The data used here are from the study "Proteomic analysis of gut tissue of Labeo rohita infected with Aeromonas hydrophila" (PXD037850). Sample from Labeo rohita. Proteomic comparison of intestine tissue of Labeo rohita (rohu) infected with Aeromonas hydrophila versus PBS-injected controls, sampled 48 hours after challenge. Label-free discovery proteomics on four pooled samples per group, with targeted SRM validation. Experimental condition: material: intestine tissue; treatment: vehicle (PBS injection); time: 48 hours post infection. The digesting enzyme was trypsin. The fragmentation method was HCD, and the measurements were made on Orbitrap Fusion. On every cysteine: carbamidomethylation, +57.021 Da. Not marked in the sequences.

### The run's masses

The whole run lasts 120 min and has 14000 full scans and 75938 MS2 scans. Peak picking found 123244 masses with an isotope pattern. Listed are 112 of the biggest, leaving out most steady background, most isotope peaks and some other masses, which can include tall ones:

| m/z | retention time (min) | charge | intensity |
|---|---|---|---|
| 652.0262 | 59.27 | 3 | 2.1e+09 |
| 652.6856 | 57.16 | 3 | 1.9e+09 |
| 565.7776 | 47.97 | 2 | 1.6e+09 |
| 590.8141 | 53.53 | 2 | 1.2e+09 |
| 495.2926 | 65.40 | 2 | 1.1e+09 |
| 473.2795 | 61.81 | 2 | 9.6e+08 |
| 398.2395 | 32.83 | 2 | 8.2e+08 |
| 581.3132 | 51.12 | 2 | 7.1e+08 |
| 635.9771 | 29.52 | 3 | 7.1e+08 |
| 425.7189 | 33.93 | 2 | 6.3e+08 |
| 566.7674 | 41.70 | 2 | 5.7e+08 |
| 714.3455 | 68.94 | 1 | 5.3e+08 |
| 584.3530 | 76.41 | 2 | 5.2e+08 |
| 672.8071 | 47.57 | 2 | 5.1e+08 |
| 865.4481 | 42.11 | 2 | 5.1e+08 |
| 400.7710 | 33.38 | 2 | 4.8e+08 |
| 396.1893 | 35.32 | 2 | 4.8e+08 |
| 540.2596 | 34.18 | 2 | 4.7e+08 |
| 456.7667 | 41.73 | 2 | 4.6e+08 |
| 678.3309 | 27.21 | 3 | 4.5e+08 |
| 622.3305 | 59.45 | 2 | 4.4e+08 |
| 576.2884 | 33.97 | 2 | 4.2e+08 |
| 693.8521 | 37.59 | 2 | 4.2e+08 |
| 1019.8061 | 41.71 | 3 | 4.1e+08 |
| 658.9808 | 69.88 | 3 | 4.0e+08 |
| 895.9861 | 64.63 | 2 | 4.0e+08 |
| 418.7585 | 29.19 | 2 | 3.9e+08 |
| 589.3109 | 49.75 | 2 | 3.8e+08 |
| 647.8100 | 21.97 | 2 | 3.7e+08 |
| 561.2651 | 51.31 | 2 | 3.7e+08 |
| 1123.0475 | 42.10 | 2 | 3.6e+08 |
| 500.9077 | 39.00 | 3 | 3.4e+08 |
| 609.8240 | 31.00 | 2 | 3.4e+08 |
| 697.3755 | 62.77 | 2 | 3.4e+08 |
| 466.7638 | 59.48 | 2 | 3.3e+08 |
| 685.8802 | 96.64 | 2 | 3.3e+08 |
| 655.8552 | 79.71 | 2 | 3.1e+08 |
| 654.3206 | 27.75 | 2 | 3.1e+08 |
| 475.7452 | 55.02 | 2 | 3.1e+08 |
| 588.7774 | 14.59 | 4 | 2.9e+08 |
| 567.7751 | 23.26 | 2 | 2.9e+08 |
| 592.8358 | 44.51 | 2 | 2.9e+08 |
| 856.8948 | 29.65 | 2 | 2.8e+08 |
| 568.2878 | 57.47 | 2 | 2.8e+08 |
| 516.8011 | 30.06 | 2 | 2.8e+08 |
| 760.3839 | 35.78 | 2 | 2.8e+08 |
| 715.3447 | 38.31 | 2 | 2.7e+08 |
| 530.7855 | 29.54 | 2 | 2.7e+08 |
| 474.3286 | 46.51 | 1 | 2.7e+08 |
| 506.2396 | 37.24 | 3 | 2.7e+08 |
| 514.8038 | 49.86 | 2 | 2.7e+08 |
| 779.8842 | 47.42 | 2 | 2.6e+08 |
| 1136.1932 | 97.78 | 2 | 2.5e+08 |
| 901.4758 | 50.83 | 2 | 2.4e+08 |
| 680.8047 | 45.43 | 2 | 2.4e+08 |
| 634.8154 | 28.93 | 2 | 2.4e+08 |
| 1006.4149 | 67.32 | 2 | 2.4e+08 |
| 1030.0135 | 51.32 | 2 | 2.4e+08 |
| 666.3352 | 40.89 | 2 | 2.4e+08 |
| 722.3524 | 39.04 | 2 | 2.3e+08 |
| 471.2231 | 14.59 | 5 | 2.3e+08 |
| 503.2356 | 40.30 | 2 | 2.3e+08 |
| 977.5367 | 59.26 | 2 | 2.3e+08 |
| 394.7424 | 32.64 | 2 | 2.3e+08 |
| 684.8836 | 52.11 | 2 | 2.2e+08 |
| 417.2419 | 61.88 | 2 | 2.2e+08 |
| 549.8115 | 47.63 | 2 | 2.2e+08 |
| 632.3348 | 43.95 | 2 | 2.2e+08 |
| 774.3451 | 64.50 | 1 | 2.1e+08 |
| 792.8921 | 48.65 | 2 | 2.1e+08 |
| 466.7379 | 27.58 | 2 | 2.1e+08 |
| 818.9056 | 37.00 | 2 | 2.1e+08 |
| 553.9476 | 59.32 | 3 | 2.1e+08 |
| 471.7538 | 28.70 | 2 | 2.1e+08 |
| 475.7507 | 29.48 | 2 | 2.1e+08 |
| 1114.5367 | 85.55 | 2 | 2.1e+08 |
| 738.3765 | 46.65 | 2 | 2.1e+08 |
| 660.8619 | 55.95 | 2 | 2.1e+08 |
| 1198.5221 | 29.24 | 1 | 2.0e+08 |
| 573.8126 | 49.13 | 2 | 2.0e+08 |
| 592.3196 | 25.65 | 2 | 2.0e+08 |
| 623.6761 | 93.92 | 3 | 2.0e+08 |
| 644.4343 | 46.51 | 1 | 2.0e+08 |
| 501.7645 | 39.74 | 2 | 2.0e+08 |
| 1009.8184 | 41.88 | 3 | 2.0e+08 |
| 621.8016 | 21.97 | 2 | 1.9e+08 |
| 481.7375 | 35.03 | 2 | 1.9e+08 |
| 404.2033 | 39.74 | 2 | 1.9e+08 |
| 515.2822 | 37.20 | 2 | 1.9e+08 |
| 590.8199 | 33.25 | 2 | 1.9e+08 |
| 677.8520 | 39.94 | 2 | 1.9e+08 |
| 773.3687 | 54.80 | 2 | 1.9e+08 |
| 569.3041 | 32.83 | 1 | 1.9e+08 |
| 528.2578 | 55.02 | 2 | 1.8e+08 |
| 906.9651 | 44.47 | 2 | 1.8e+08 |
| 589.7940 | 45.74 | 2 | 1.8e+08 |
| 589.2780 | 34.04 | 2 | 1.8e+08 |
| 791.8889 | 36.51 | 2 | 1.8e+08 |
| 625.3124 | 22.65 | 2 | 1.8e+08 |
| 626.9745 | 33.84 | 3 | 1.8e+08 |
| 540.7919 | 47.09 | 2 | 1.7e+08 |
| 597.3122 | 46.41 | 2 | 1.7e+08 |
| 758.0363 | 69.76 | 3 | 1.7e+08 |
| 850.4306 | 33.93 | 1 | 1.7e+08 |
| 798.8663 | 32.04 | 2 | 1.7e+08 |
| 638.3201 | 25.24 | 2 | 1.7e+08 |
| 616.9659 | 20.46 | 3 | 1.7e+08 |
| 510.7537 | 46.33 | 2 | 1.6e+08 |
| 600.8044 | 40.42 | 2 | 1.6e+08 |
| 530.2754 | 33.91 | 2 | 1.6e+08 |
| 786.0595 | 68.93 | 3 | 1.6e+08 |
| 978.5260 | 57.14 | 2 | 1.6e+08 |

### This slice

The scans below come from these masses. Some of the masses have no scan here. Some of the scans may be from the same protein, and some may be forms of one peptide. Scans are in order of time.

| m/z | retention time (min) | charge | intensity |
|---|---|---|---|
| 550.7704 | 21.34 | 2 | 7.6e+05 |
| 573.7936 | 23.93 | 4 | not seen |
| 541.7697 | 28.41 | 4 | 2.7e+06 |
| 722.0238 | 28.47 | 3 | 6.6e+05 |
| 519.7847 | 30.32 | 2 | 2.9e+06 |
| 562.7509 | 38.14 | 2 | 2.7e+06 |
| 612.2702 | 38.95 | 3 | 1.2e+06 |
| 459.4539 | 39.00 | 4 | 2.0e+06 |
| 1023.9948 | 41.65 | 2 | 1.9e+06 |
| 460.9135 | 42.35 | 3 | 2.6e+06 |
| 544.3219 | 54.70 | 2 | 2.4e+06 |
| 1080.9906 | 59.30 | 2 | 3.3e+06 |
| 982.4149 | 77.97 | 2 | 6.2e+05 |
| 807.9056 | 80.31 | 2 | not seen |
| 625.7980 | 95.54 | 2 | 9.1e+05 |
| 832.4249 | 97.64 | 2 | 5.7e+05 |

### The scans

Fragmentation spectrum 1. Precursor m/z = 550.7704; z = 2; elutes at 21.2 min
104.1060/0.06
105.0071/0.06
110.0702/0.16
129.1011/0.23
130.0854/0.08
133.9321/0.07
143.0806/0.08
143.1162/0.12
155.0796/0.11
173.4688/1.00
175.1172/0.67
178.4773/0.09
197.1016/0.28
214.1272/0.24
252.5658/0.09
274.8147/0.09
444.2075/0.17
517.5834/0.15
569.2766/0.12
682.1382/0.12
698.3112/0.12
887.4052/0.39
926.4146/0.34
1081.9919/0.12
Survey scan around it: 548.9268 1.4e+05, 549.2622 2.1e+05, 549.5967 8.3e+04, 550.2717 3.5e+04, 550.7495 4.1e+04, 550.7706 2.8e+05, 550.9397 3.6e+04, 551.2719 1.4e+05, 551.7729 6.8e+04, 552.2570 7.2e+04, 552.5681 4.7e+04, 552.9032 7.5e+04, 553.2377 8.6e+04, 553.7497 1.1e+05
Likeliest peptide: GRPEEELDR
Estimated probability: 75%
From: Lipoma-preferred partner-like protein (ROHU_025749, A0A498MKU3), if the peptide is right
Assigned peaks: 175.1172 (y_1+); 887.4052 (y_7+); 926.4146 (b_8+); 197.1016 (b_2-NH3+); 214.1272 (b_2+); 444.2075 (y_7++); 698.3112 (b_6+); 569.2766 (b_5+)

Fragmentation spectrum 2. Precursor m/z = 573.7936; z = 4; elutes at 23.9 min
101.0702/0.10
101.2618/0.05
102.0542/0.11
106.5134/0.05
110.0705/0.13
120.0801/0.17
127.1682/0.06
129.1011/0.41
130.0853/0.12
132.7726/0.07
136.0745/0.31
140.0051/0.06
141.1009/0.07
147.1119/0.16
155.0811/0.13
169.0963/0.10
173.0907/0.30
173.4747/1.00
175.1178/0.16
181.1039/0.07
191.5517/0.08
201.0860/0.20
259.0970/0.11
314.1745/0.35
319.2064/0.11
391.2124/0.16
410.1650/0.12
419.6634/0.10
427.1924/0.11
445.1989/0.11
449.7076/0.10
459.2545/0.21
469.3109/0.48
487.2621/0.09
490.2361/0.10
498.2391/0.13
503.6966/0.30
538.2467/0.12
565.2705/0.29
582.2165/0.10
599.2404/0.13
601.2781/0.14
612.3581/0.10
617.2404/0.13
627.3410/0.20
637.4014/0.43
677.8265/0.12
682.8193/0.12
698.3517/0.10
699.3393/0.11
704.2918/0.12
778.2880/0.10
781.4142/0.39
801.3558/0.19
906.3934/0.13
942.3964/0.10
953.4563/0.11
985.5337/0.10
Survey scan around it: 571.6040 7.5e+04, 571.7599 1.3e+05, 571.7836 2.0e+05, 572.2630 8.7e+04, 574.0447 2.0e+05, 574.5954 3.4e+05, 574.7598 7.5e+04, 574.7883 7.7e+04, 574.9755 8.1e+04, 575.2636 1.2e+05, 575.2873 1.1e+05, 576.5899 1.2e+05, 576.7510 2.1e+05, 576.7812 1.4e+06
Likeliest peptide: AEPSHHAAPPPSQGYQPAPPKK
Estimated probability: 90%
From: Lipoma-preferred partner-like protein (ROHU_025749, A0A498MKU3)
Assigned peaks: 469.3109 (y_4+); 637.4014 (y_6+); 129.1011 (y_1-H2O+); 136.0745 (imm(Y)); 173.0907 (a_2+); 201.0860 (b_2+); 801.3558 (b_8+); 147.1119 (y_1+); 601.2781 (internal PSHHAA); 498.2391 (b_10++); 110.0705 (imm(H)); 130.0853 (y_1-NH3+); 682.8193 (b_14++); 102.0542 (imm(E)); 319.2064 (y_6++); 985.5337 (y_9+); 101.0702 (imm(Q)); 449.7076 (b_9++)

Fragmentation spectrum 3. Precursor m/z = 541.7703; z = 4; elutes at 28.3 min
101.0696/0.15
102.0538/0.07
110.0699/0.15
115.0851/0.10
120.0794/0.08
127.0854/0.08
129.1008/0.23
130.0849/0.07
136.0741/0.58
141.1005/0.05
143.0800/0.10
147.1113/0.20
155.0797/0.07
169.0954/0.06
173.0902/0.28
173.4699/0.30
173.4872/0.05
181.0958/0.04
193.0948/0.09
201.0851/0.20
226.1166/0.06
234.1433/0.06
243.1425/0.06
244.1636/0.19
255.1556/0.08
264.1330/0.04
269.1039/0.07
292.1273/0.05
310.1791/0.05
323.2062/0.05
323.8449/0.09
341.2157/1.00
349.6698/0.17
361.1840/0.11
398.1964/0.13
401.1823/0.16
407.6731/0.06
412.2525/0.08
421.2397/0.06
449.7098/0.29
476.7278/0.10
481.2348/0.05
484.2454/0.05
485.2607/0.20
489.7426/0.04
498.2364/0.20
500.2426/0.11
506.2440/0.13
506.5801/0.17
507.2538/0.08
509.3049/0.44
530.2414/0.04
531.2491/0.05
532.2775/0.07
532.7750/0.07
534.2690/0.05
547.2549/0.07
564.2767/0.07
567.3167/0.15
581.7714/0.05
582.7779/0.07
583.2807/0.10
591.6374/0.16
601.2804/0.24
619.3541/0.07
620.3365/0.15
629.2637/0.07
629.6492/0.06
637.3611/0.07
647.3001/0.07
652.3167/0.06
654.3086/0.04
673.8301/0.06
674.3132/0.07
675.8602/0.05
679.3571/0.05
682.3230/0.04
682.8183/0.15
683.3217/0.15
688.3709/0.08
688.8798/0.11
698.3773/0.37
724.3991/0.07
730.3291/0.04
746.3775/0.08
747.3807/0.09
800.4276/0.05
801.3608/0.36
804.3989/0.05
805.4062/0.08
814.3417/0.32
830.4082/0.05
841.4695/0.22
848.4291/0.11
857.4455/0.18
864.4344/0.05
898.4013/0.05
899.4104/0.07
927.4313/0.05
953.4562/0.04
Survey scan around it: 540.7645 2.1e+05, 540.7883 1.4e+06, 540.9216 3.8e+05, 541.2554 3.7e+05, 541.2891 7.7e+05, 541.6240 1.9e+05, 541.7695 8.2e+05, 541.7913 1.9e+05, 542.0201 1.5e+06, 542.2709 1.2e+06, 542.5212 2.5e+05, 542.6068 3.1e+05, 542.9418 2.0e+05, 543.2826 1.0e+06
Against scan 2, the neutral mass is about 128.09 Da lighter. Shared peaks include scan 2's b_2+, b_8+, b_9++, b_10++, b_14++ and y_1+. Moved by the same mass, divided by the ion's charge: scan 2's y_4+ to 341.2157 (y_3+ here), y_6+ to 509.3049 (y_5+ here), y_6++ to 255.1556 (y_5++ here), y_9+ to 857.4455 (y_8+ here).
Likeliest peptide: AEPSHHAAPPPSQGYQPAPPK
Estimated probability: 99%
From: Lipoma-preferred partner-like protein (ROHU_025749, A0A498MKU3)
Assigned peaks: 341.2157 (y_3+); 136.0741 (imm(Y)); 509.3049 (y_5+); 801.3608 (b_8+); 449.7098 (b_9++); 173.0902 (a_2+); 601.2804 (internal PSHHAA); 129.1008 (y_1-H2O+); 201.0851 (b_2+); 147.1113 (y_1+); 498.2364 (b_10++); 244.1636 (y_2+); 857.4455 (y_8+); 401.1823 (b_8++); 110.0699 (imm(H)); 683.3217 (b_14++ isotope); 101.0696 (imm(Q)); 620.3365 (y_6-NH3+); 682.8183 (b_14++); 115.0851 (internal AA-CO); 143.0800 (internal AA); 507.2538 (internal PPPSQ); 255.1556 (y_5++); 412.2525 (y_4+); 102.0538 (imm(E)); 130.0849 (y_1-NH3+); 674.3132 (b_14-NH3++); 564.2767 (internal PPPSQG); 637.3611 (y_6+); 169.0954 (internal AP); 226.1166 (internal QP); 673.8301 (y_13-NH3++); 323.2062 (y_3-H2O+); 898.4013 (b_9+); 292.1273 (internal YQ); 800.4276 (y_7+); 141.1005 (internal AP-CO); 654.3086 (b_13++); 530.2414 (internal PSHHA); 730.3291 (b_7+); 264.1330 (internal YQ-CO)

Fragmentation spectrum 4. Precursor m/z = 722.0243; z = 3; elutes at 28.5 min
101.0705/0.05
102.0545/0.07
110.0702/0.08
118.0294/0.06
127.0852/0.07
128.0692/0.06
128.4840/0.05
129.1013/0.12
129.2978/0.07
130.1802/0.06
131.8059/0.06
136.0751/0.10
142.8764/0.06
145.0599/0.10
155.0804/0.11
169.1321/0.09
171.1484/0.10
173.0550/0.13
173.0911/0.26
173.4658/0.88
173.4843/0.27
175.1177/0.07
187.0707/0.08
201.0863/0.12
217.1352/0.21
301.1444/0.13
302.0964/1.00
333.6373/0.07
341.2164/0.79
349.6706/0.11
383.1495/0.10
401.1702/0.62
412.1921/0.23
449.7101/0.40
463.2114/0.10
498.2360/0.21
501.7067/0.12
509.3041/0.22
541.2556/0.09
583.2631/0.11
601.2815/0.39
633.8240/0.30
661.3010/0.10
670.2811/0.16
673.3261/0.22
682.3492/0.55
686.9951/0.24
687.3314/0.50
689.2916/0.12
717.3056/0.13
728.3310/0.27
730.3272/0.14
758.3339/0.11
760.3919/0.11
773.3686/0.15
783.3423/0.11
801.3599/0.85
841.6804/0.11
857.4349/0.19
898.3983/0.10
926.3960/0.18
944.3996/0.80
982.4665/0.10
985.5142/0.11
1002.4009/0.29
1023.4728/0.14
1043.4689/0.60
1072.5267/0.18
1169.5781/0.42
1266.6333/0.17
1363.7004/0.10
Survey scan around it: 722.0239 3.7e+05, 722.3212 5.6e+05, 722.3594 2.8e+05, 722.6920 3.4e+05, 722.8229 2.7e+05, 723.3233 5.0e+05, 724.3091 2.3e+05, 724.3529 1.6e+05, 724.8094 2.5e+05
The same neutral mass as scan 3, in a different charge state and at about the same time. The peaks in common include scan 3's b_7+, b_8+, b_9+, b_9++, b_10++, y_3+, y_5+ and y_8+.
Likeliest peptide: AEPSHHAAPPPSQGYQPAPPK
Estimated probability: 99%
From: Lipoma-preferred partner-like protein (ROHU_025749, A0A498MKU3)
Assigned peaks: 801.3599 (b_8+); 341.2164 (y_3+); 682.3492 (y_13++); 1169.5781 (y_11+); 449.7101 (b_9++); 601.2815 (internal PSHHAA); 633.8240 (y_12++); 173.0911 (a_2+); 509.3041 (y_5+); 498.2360 (b_10++); 857.4349 (y_8+); 1072.5267 (y_10+); 1266.6333 (y_12+); 773.3686 (a_8+); 730.3272 (b_7+); 129.1013 (y_1-H2O+); 201.0863 (b_2+); 985.5142 (y_9+); 783.3423 (b_8-H2O+); 1363.7004 (y_13+); 898.3983 (b_9+); 136.0751 (imm(Y)); 110.0702 (imm(H)); 102.0545 (imm(E)); 101.0705 (imm(Q))

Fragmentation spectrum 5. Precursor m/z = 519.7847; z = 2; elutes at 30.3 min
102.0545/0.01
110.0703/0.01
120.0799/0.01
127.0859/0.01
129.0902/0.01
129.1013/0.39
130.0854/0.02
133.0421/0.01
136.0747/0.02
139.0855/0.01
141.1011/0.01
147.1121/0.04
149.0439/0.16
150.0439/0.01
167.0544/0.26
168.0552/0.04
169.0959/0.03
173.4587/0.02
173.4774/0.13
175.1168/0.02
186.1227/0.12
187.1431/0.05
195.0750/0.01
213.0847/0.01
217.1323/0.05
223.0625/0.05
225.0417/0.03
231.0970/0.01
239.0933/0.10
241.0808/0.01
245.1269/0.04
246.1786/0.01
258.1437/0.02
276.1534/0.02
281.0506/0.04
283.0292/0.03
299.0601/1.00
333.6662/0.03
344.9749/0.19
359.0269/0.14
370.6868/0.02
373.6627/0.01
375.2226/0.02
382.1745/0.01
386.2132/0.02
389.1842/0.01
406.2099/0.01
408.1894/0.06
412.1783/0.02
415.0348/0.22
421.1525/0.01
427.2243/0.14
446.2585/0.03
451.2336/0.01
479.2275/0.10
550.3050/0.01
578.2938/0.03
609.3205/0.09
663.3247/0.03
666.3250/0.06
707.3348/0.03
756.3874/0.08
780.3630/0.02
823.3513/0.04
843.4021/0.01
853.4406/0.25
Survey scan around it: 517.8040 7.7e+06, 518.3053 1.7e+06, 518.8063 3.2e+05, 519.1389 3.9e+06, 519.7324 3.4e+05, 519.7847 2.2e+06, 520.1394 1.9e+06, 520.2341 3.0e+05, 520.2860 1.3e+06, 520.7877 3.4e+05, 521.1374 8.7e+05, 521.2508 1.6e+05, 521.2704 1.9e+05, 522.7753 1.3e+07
Likeliest peptide: GKPFYAVEK
Estimated probability: 99%
From: Lipoma-preferred partner-like protein (ROHU_025749, A0A498MKU3)
Assigned peaks: 129.1013 (y_1-H2O+); 853.4406 (y_7+); 427.2243 (y_7++); 186.1227 (b_2+); 609.3205 (y_5+); 756.3874 (y_6+); 147.1121 (y_1+); 169.0959 (b_2-NH3+); 446.2585 (y_4+); 136.0747 (imm(Y)); 375.2226 (y_3+); 130.0854 (y_1-NH3+); 258.1437 (y_2-H2O+); 276.1534 (y_2+); 120.0799 (imm(F)); 102.0545 (imm(E))

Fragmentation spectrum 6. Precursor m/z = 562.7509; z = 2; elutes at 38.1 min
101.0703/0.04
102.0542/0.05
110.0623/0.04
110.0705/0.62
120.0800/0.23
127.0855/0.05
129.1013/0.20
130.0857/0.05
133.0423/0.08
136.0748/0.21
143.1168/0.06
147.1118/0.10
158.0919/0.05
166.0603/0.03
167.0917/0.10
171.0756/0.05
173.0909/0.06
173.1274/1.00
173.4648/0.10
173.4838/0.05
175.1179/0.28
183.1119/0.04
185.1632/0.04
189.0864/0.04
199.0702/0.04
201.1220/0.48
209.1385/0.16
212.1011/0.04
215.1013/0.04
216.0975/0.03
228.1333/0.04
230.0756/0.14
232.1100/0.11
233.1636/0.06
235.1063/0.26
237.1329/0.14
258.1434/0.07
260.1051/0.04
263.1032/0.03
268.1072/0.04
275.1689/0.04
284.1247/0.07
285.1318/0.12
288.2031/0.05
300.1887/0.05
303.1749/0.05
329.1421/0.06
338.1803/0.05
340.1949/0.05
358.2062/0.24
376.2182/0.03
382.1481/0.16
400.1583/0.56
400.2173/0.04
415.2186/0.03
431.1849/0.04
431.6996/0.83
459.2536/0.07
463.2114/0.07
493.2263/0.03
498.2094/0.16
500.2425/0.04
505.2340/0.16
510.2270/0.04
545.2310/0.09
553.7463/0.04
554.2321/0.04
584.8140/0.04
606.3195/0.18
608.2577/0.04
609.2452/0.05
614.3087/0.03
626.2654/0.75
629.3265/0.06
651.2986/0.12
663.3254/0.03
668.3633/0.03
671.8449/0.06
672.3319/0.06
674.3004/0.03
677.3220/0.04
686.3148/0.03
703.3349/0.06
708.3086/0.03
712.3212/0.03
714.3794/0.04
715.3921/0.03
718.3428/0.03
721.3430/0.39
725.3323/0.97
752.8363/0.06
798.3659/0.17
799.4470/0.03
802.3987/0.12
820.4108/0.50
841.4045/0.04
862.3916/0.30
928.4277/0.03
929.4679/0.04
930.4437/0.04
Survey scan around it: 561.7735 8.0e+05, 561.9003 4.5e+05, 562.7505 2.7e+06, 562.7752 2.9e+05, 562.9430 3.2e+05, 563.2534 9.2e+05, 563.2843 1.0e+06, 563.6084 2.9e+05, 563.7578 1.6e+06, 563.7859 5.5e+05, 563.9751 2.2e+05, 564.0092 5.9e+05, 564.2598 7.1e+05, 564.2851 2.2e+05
Likeliest peptide: DFHVQCYR
Estimated probability: 99%
From: Lipoma-preferred partner-like protein (ROHU_025749, A0A498MKU3)
Assigned peaks: 725.3323 (y_5+); 431.6996 (y_6++); 626.2654 (y_4+); 110.0705 (imm(H)); 400.1583 (b_3+); 862.3916 (y_6+); 175.1179 (y_1+); 235.1063 (a_2+); 120.0800 (imm(F)); 136.0748 (imm(Y)); 505.2340 (y_7++); 209.1385 (internal HV-CO); 498.2094 (y_3+); 382.1481 (b_3-H2O+); 237.1329 (internal HV); 285.1318 (internal FH); 133.0423 (imm(C(cam))); 609.2452 (y_4-NH3+); 158.0919 (y_1-NH3+); 338.1803 (y_2+); 553.7463 (parent-H2O++); 101.0703 (imm(Q)); 554.2321 (parent-NH3++); 608.2577 (y_4-H2O+); 228.1333 (internal VQ); 708.3086 (y_5-NH3+); 263.1032 (b_2+)

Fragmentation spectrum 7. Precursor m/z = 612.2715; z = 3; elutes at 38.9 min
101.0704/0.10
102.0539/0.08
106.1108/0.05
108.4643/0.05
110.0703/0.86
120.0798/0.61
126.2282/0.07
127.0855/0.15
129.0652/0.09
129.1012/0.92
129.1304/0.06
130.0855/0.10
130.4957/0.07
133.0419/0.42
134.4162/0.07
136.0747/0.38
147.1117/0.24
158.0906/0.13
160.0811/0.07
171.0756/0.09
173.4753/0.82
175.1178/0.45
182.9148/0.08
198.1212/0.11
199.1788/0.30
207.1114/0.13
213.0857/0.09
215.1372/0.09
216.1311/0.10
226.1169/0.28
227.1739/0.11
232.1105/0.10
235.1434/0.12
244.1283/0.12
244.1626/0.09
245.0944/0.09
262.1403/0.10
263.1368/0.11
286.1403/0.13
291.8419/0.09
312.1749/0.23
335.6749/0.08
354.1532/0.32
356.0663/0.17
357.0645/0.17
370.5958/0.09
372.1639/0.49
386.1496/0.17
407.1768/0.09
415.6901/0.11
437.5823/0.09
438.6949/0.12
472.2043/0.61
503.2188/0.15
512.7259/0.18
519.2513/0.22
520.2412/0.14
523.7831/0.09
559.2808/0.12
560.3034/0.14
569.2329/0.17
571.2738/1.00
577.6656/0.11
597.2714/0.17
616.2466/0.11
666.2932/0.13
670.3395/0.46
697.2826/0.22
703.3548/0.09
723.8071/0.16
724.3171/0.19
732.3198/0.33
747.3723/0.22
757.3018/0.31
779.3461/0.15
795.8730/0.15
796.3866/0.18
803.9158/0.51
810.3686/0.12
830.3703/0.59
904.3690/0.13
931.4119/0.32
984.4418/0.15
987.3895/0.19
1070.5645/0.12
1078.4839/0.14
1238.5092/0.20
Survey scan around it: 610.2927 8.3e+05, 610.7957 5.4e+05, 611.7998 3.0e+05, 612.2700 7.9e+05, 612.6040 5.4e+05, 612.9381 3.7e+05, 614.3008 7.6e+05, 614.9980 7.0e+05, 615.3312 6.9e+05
Likeliest peptide: AYHPQCFTCVVCHR
Estimated probability: 99%
From: Lipoma-preferred partner-like protein (ROHU_025749, A0A498MKU3)
Assigned peaks: 571.2738 (y_4+); 110.0703 (imm(H)); 472.2043 (y_3+); 120.0798 (imm(F)); 830.3703 (y_6+); 372.1639 (b_3+); 670.3395 (y_5+); 175.1178 (y_1+); 133.0419 (imm(C(cam))); 136.0747 (imm(Y)); 732.3198 (y_11++); 354.1532 (b_3-H2O+); 931.4119 (y_7+); 757.3018 (b_6+); 226.1169 (internal PQ); 312.1749 (y_2+); 1238.5092 (y_9+); 597.2714 (b_5+); 386.1496 (internal PQC); 723.8071 (y_11-NH3++); 503.2188 (b_8++); 1078.4839 (y_8+); 904.3690 (b_7+); 286.1403 (y_4++); 207.1114 (a_2+); 158.0906 (y_1-NH3+); 415.6901 (y_6++); 198.1212 (internal PQ-CO); 101.0704 (imm(Q)); 407.1768 (y_6-NH3++); 335.6749 (y_5++)

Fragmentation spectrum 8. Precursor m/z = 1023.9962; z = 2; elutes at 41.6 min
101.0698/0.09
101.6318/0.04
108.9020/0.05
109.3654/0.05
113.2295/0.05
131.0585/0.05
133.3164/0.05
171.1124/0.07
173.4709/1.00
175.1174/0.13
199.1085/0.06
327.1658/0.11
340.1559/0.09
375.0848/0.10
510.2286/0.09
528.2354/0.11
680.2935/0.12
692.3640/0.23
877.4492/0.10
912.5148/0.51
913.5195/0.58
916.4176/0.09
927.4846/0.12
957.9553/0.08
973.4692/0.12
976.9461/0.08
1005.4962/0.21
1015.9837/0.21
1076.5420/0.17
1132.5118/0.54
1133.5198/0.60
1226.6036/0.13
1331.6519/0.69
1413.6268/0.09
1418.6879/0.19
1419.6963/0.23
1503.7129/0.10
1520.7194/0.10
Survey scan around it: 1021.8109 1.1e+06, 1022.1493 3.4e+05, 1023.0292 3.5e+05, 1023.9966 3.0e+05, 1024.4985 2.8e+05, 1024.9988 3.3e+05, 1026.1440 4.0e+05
Likeliest peptide: TPQNSTSPSAAGANAPVTGYR
Estimated probability: 99%
From: Lipoma-preferred partner-like protein (ROHU_025749, A0A498MKU3)
Assigned peaks: 1331.6519 (y_14+); 1419.6963 (y_15+ isotope); 692.3640 (y_6+); 1005.4962 (y_10+); 1418.6879 (y_15+); 1076.5420 (y_11+); 175.1174 (y_1+); 973.4692 (y_20++); 327.1658 (b_3+); 528.2354 (b_5+); 877.4492 (y_8+); 101.0698 (imm(Q)); 916.4176 (y_19-NH3++); 510.2286 (b_5-H2O+); 340.1559 (internal PQN); 171.1124 (a_2+); 199.1085 (b_2+)

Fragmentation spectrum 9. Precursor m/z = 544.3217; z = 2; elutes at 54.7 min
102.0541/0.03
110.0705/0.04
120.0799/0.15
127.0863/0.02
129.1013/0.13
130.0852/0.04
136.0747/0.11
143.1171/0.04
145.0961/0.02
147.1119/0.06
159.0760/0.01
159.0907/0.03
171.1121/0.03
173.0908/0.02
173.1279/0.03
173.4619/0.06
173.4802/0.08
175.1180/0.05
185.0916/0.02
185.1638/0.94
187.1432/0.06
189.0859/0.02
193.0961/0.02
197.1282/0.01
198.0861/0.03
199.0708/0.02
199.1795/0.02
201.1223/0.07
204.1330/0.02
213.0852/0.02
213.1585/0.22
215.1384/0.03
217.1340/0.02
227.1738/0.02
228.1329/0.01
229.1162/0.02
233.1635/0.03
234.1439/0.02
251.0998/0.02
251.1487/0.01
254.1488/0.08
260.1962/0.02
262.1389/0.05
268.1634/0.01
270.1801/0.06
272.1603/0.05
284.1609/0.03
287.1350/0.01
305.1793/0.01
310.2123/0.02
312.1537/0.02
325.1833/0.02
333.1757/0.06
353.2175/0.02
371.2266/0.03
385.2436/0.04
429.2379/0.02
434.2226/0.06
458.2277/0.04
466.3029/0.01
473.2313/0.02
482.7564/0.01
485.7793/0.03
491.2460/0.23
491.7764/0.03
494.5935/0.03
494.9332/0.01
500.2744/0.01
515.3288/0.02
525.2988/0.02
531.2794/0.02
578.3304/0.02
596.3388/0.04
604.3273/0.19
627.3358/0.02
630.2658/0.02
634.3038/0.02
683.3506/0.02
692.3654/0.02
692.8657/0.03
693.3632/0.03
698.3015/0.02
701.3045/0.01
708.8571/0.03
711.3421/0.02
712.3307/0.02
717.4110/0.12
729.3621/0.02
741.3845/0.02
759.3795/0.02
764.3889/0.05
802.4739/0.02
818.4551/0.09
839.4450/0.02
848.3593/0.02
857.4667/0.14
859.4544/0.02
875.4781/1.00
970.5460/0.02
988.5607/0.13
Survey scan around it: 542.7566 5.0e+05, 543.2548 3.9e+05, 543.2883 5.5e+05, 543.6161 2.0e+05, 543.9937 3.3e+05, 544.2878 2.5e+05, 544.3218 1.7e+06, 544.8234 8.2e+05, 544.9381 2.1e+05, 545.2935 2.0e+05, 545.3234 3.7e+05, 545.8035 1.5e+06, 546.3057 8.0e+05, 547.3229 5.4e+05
Likeliest peptide: VIGTLLGTADK
Estimated probability: 99%
From: Eukaryotic translation initiation factor 3 subunit F (EIF3F, A0ABQ8N0W3)
Assigned peaks: 875.4781 (y_9+); 185.1638 (a_2+); 491.2460 (y_5+); 213.1585 (b_2+); 604.3273 (y_6+); 857.4667 (y_9-H2O+); 988.5607 (y_10+); 129.1013 (y_1-H2O+); 717.4110 (y_7+); 818.4551 (y_8+); 254.1488 (internal IGT-H2O); 333.1757 (y_3+); 147.1119 (y_1+); 270.1801 (b_3+); 187.1432 (internal TL-CO); 434.2226 (y_4+); 262.1389 (y_2+); 272.1603 (internal IGT); 143.1171 (internal IG-CO); 385.2436 (internal IGTL); 130.0852 (y_1-NH3+); 215.1384 (internal TL); 371.2266 (b_4+); 485.7793 (y_10-H2O++); 171.1121 (internal IG); 353.2175 (b_4-H2O+); 429.2379 (y_9-H2O++); 473.2313 (y_5-H2O+); 970.5460 (y_10-H2O+); 199.1795 (internal LL-CO); 173.0908 (internal TA); 145.0961 (internal TA-CO); 227.1738 (internal LL); 159.0760 (internal GT); 197.1282 (internal TL-H2O); 466.3029 (b_5-H2O+)

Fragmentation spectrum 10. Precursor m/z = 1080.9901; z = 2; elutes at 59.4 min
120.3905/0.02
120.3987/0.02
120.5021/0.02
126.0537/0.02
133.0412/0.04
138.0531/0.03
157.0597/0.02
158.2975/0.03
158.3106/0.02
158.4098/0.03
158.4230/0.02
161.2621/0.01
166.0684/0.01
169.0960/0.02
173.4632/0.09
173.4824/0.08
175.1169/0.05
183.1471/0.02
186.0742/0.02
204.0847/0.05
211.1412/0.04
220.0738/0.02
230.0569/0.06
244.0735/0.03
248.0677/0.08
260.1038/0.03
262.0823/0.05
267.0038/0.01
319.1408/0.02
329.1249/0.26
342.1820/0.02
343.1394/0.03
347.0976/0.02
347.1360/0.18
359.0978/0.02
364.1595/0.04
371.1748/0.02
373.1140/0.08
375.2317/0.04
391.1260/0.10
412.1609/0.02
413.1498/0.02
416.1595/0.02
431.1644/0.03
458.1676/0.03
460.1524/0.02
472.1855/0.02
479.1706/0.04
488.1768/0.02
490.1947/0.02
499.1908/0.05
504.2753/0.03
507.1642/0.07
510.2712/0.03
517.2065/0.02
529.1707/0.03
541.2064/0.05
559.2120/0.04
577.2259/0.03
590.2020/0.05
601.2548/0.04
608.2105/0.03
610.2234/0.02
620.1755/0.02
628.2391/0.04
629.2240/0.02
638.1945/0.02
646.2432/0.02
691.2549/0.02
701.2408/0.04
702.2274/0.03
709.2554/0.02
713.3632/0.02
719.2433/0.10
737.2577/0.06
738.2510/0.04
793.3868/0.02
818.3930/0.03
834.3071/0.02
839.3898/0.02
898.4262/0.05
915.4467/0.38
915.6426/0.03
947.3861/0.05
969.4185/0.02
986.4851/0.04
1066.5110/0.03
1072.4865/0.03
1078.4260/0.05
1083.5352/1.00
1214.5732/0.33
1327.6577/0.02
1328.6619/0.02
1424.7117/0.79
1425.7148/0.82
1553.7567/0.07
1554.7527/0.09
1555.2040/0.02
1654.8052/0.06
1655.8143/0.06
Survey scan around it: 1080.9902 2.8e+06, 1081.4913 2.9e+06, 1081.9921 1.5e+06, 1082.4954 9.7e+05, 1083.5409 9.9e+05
Likeliest peptide: CSVCTEPIMPAPGQEETVR
Estimated probability: 99%
From: Lipoma-preferred partner-like protein (ROHU_025749, A0A498MKU3)
Assigned peaks: 1083.5352 (y_10+); 1425.7148 (y_13+ isotope); 1424.7117 (y_13+); 915.4467 (y_8+); 1214.5732 (y_11+); 329.1249 (b_3-H2O+); 347.1360 (b_3+); 719.2433 (b_6-H2O+); 391.1260 (internal CTE); 1554.7527 (y_14+ isotope); 373.1140 (internal CTE-H2O); 248.0677 (b_2+); 507.1642 (b_4+); 1553.7567 (y_14+); 1655.8143 (y_15+ isotope); 737.2577 (b_6+); 230.0569 (b_2-H2O+); 1654.8052 (y_15+); 175.1169 (y_1+); 947.3861 (b_8+); 1078.4260 (b_9+); 590.2020 (b_5-H2O+); 898.4262 (y_8-NH3+); 262.0823 (internal CT); 133.0412 (a_1+); 986.4851 (y_9+); 375.2317 (y_3+); 211.1412 (internal PI); 479.1706 (a_4+); 260.1038 (internal VC); 1066.5110 (y_10-NH3+); 504.2753 (y_4+); 244.0735 (internal CT-H2O); 510.2712 (internal PIMPA); 818.3930 (y_7+); 608.2105 (b_5+); 342.1820 (internal PIM); 183.1471 (internal PI-CO); 319.1408 (a_3+); 1328.6619 (y_12+ isotope); 709.2554 (a_6+); 220.0738 (a_2+); 1327.6577 (y_12+); 834.3071 (b_7+); 488.1768 (internal CTEP); 490.1947 (internal VCTE); 169.0960 (internal PA)

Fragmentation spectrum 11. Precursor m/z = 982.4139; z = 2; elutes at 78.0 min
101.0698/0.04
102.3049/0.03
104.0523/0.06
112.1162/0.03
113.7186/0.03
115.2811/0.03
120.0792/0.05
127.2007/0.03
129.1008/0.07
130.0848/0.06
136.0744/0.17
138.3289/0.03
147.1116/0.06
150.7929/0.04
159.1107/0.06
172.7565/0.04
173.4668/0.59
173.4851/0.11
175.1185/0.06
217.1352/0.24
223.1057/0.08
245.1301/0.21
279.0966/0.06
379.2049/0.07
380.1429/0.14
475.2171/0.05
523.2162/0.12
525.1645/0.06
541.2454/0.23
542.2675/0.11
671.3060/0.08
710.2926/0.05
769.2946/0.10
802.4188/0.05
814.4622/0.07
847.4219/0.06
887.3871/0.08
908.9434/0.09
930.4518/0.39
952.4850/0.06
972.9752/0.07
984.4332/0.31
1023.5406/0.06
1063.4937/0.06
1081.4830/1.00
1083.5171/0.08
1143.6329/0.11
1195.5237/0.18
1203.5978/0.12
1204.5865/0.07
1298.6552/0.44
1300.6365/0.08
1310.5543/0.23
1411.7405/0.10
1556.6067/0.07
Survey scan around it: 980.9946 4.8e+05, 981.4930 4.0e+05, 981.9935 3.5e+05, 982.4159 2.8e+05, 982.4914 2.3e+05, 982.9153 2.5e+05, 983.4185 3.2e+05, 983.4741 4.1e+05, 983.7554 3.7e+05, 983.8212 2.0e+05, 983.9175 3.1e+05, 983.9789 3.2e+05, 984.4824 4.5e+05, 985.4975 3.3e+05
Likeliest peptide: MLYDMDNPPSEEYFGR
Estimated probability: 99%
From: Lipoma-preferred partner-like protein (ROHU_025749, A0A498MKU3)
Assigned peaks: 1081.4830 (y_9+); 984.4332 (y_8+); 217.1352 (a_2+); 1310.5543 (y_11+); 541.2454 (y_9++); 245.1301 (b_2+); 1195.5237 (y_10+); 136.0744 (imm(Y)); 523.2162 (b_4+); 542.2675 (y_4+); 887.3871 (y_7+); 671.3060 (y_5+); 379.2049 (y_3+); 1556.6067 (y_13+); 104.0523 (imm(M)); 175.1185 (y_1+); 279.0966 (internal YD); 120.0792 (imm(F))

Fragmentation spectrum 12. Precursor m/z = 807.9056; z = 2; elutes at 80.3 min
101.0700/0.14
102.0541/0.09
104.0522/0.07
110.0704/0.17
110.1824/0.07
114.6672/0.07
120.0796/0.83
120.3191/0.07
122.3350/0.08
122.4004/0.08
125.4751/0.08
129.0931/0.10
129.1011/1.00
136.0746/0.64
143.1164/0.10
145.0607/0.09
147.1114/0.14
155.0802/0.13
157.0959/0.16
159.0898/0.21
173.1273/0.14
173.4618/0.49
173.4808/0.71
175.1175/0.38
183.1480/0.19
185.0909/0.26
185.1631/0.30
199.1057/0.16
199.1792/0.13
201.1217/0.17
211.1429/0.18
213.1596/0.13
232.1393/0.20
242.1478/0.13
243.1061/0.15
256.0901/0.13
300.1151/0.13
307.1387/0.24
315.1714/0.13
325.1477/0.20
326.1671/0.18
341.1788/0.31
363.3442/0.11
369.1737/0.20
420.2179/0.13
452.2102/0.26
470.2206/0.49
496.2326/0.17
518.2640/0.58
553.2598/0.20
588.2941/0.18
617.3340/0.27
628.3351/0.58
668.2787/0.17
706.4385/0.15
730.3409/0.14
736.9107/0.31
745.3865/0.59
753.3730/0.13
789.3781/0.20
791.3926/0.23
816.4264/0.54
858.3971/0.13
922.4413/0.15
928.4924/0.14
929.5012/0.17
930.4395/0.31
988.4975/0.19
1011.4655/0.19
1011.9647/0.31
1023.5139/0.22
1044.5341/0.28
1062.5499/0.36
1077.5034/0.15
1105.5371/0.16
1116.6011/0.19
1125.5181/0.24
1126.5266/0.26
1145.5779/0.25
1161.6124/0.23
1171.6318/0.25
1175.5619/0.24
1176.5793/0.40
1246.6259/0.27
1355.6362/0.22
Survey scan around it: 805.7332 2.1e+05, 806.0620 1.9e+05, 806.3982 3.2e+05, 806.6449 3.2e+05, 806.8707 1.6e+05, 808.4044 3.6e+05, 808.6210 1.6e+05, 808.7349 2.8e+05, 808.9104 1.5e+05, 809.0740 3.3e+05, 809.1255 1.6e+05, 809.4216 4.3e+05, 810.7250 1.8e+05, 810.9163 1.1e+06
Likeliest peptide: TN(-17.03)GLTTDLAQVGSAAGR
Estimated probability: 70%
From: Eukaryotic translation initiation factor 3 subunit F (EIF3F, A0ABQ8N0W3), if the peptide is right
Assigned peaks: 745.3865 (y_8+); 518.2640 (y_6+); 816.4264 (y_9+); 470.2206 (b_5+); 175.1175 (y_1+); 341.1788 (a_4+); 1044.5341 (y_11+); 1246.6259 (y_13+); 617.3340 (y_7+); 452.2102 (b_5-H2O+); 1145.5779 (y_12+); 553.2598 (b_6-H2O+); 369.1737 (b_4+); 232.1393 (y_2+); 929.5012 (y_10+); 668.2787 (b_7-H2O+); 101.0700 (imm(Q)); 256.0901 (b_3+)

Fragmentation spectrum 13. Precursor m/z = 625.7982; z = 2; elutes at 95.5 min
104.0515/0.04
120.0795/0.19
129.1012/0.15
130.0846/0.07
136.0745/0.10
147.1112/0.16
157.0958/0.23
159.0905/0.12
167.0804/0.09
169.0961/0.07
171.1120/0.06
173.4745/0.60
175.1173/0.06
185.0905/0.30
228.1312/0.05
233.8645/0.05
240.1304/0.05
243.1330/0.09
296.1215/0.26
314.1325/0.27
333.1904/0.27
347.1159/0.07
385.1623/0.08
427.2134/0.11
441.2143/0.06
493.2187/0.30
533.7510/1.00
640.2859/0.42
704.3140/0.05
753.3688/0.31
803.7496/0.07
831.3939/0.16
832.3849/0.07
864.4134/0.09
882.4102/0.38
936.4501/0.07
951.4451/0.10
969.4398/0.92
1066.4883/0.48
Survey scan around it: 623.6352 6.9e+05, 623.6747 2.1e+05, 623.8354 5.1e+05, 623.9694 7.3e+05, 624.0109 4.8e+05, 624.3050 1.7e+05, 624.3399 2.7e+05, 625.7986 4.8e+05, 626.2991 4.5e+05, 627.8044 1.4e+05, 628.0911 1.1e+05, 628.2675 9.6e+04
Likeliest peptide: (+42.01)-AAPSELFCWK
Estimated probability: 99%
From: Metaxin (ROHU_025066, A0A498MNT9)
Assigned peaks: 533.7510 (y_8++); 969.4398 (y_7+); 1066.4883 (y_8+); 640.2859 (y_4+); 882.4102 (y_6+); 753.3688 (y_5+); 185.0905 (b_2+); 493.2187 (y_3+); 314.1325 (internal PSE); 333.1904 (y_2+); 296.1215 (internal PSE-H2O); 157.0958 (a_2+); 120.0795 (imm(F)); 147.1112 (y_1+); 129.1012 (y_1-H2O+); 159.0905 (imm(W)); 427.2134 (internal PSEL); 243.1330 (internal EL); 167.0804 (b_2-H2O+); 169.0961 (internal AP); 347.1159 (internal CW); 130.0846 (y_1-NH3+)

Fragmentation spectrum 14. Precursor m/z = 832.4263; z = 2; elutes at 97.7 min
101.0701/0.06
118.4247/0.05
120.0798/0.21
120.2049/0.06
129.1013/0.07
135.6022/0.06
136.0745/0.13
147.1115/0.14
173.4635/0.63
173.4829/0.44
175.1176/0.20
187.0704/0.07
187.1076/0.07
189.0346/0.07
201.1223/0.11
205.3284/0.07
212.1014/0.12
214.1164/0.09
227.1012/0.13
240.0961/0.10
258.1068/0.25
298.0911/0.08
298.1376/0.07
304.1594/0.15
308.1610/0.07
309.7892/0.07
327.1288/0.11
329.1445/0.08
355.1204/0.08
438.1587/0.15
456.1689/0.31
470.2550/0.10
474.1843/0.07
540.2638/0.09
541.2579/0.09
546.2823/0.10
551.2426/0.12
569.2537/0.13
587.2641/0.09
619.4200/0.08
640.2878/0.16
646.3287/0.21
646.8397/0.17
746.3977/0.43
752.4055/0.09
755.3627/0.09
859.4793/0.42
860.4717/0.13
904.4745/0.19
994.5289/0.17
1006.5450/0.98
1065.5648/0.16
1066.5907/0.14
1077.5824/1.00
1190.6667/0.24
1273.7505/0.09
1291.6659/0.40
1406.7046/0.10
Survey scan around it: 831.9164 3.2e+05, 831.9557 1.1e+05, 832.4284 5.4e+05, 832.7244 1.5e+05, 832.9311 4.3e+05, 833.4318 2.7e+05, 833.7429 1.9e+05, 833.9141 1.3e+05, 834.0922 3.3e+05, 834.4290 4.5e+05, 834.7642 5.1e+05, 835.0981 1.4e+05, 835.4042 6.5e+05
Likeliest peptide: EGADTLAFISLLEER
Estimated probability: 90%
From: Metaxin (ROHU_025066, A0A498MNT9)
Assigned peaks: 1077.5824 (y_9+); 1006.5450 (y_8+); 746.3977 (y_6+); 859.4793 (y_7+); 456.1689 (b_5-H2O+); 258.1068 (b_3+); 1190.6667 (y_10+); 120.0798 (imm(F)); 175.1176 (y_1+); 640.2878 (b_7-H2O+); 304.1594 (y_2+); 569.2537 (b_6-H2O+); 201.1223 (internal IS); 240.0961 (b_3-H2O+); 546.2823 (y_4+); 587.2641 (b_6+); 355.1204 (b_4-H2O+); 187.0704 (b_2+); 474.1843 (b_5+)

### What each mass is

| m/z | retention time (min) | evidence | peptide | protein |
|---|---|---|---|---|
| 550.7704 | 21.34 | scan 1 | GRPEEELDR (uncertain) | Lipoma-preferred partner-like protein (A0A498MKU3), if the peptide is right |
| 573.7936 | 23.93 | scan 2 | AEPSHHAAPPPSQGYQPAPPKK | Lipoma-preferred partner-like protein (A0A498MKU3) |
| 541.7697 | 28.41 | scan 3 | AEPSHHAAPPPSQGYQPAPPK | Lipoma-preferred partner-like protein (A0A498MKU3) |
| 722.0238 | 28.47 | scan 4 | AEPSHHAAPPPSQGYQPAPPK | Lipoma-preferred partner-like protein (A0A498MKU3) |
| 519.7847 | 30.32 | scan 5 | GKPFYAVEK | Lipoma-preferred partner-like protein (A0A498MKU3) |
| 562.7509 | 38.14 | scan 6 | DFHVQCYR | Lipoma-preferred partner-like protein (A0A498MKU3) |
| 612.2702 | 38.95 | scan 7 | AYHPQCFTCVVCHR | Lipoma-preferred partner-like protein (A0A498MKU3) |
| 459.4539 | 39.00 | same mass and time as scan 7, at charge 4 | AYHPQCFTCVVCHR | Lipoma-preferred partner-like protein (A0A498MKU3) |
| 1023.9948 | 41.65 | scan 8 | TPQNSTSPSAAGANAPVTGYR | Lipoma-preferred partner-like protein (A0A498MKU3) |
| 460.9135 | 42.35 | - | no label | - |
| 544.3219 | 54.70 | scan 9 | VIGTLLGTADK | EIF3F |
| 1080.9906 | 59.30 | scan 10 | CSVCTEPIMPAPGQEETVR | Lipoma-preferred partner-like protein (A0A498MKU3) |
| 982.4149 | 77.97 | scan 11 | MLYDMDNPPSEEYFGR | Lipoma-preferred partner-like protein (A0A498MKU3) |
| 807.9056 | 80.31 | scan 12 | TN(-17.03)GLTTDLAQVGSAAGR (uncertain) | EIF3F, if the peptide is right |
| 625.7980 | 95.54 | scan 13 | (+42.01)-AAPSELFCWK | Metaxin (A0A498MNT9) |
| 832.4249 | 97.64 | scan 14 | EGADTLAFISLLEER | Metaxin (A0A498MNT9) |

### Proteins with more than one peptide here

- Scans 2, 3, 4, 5, 6, 7, 8, 10 and 11: 8 peptides of Lipoma-preferred partner-like protein (ROHU_025749, A0A498MKU3). These scans cover residues 163-183, 313-334, 370-385, 423-431, 464-477, 506-524 and 531-538 of its 582 residues. Scan 1 may belong here too.
- Scans 13 and 14: 2 peptides of Metaxin (ROHU_025066, A0A498MNT9). These scans cover residues 2-11 and 89-103 of its 321 residues.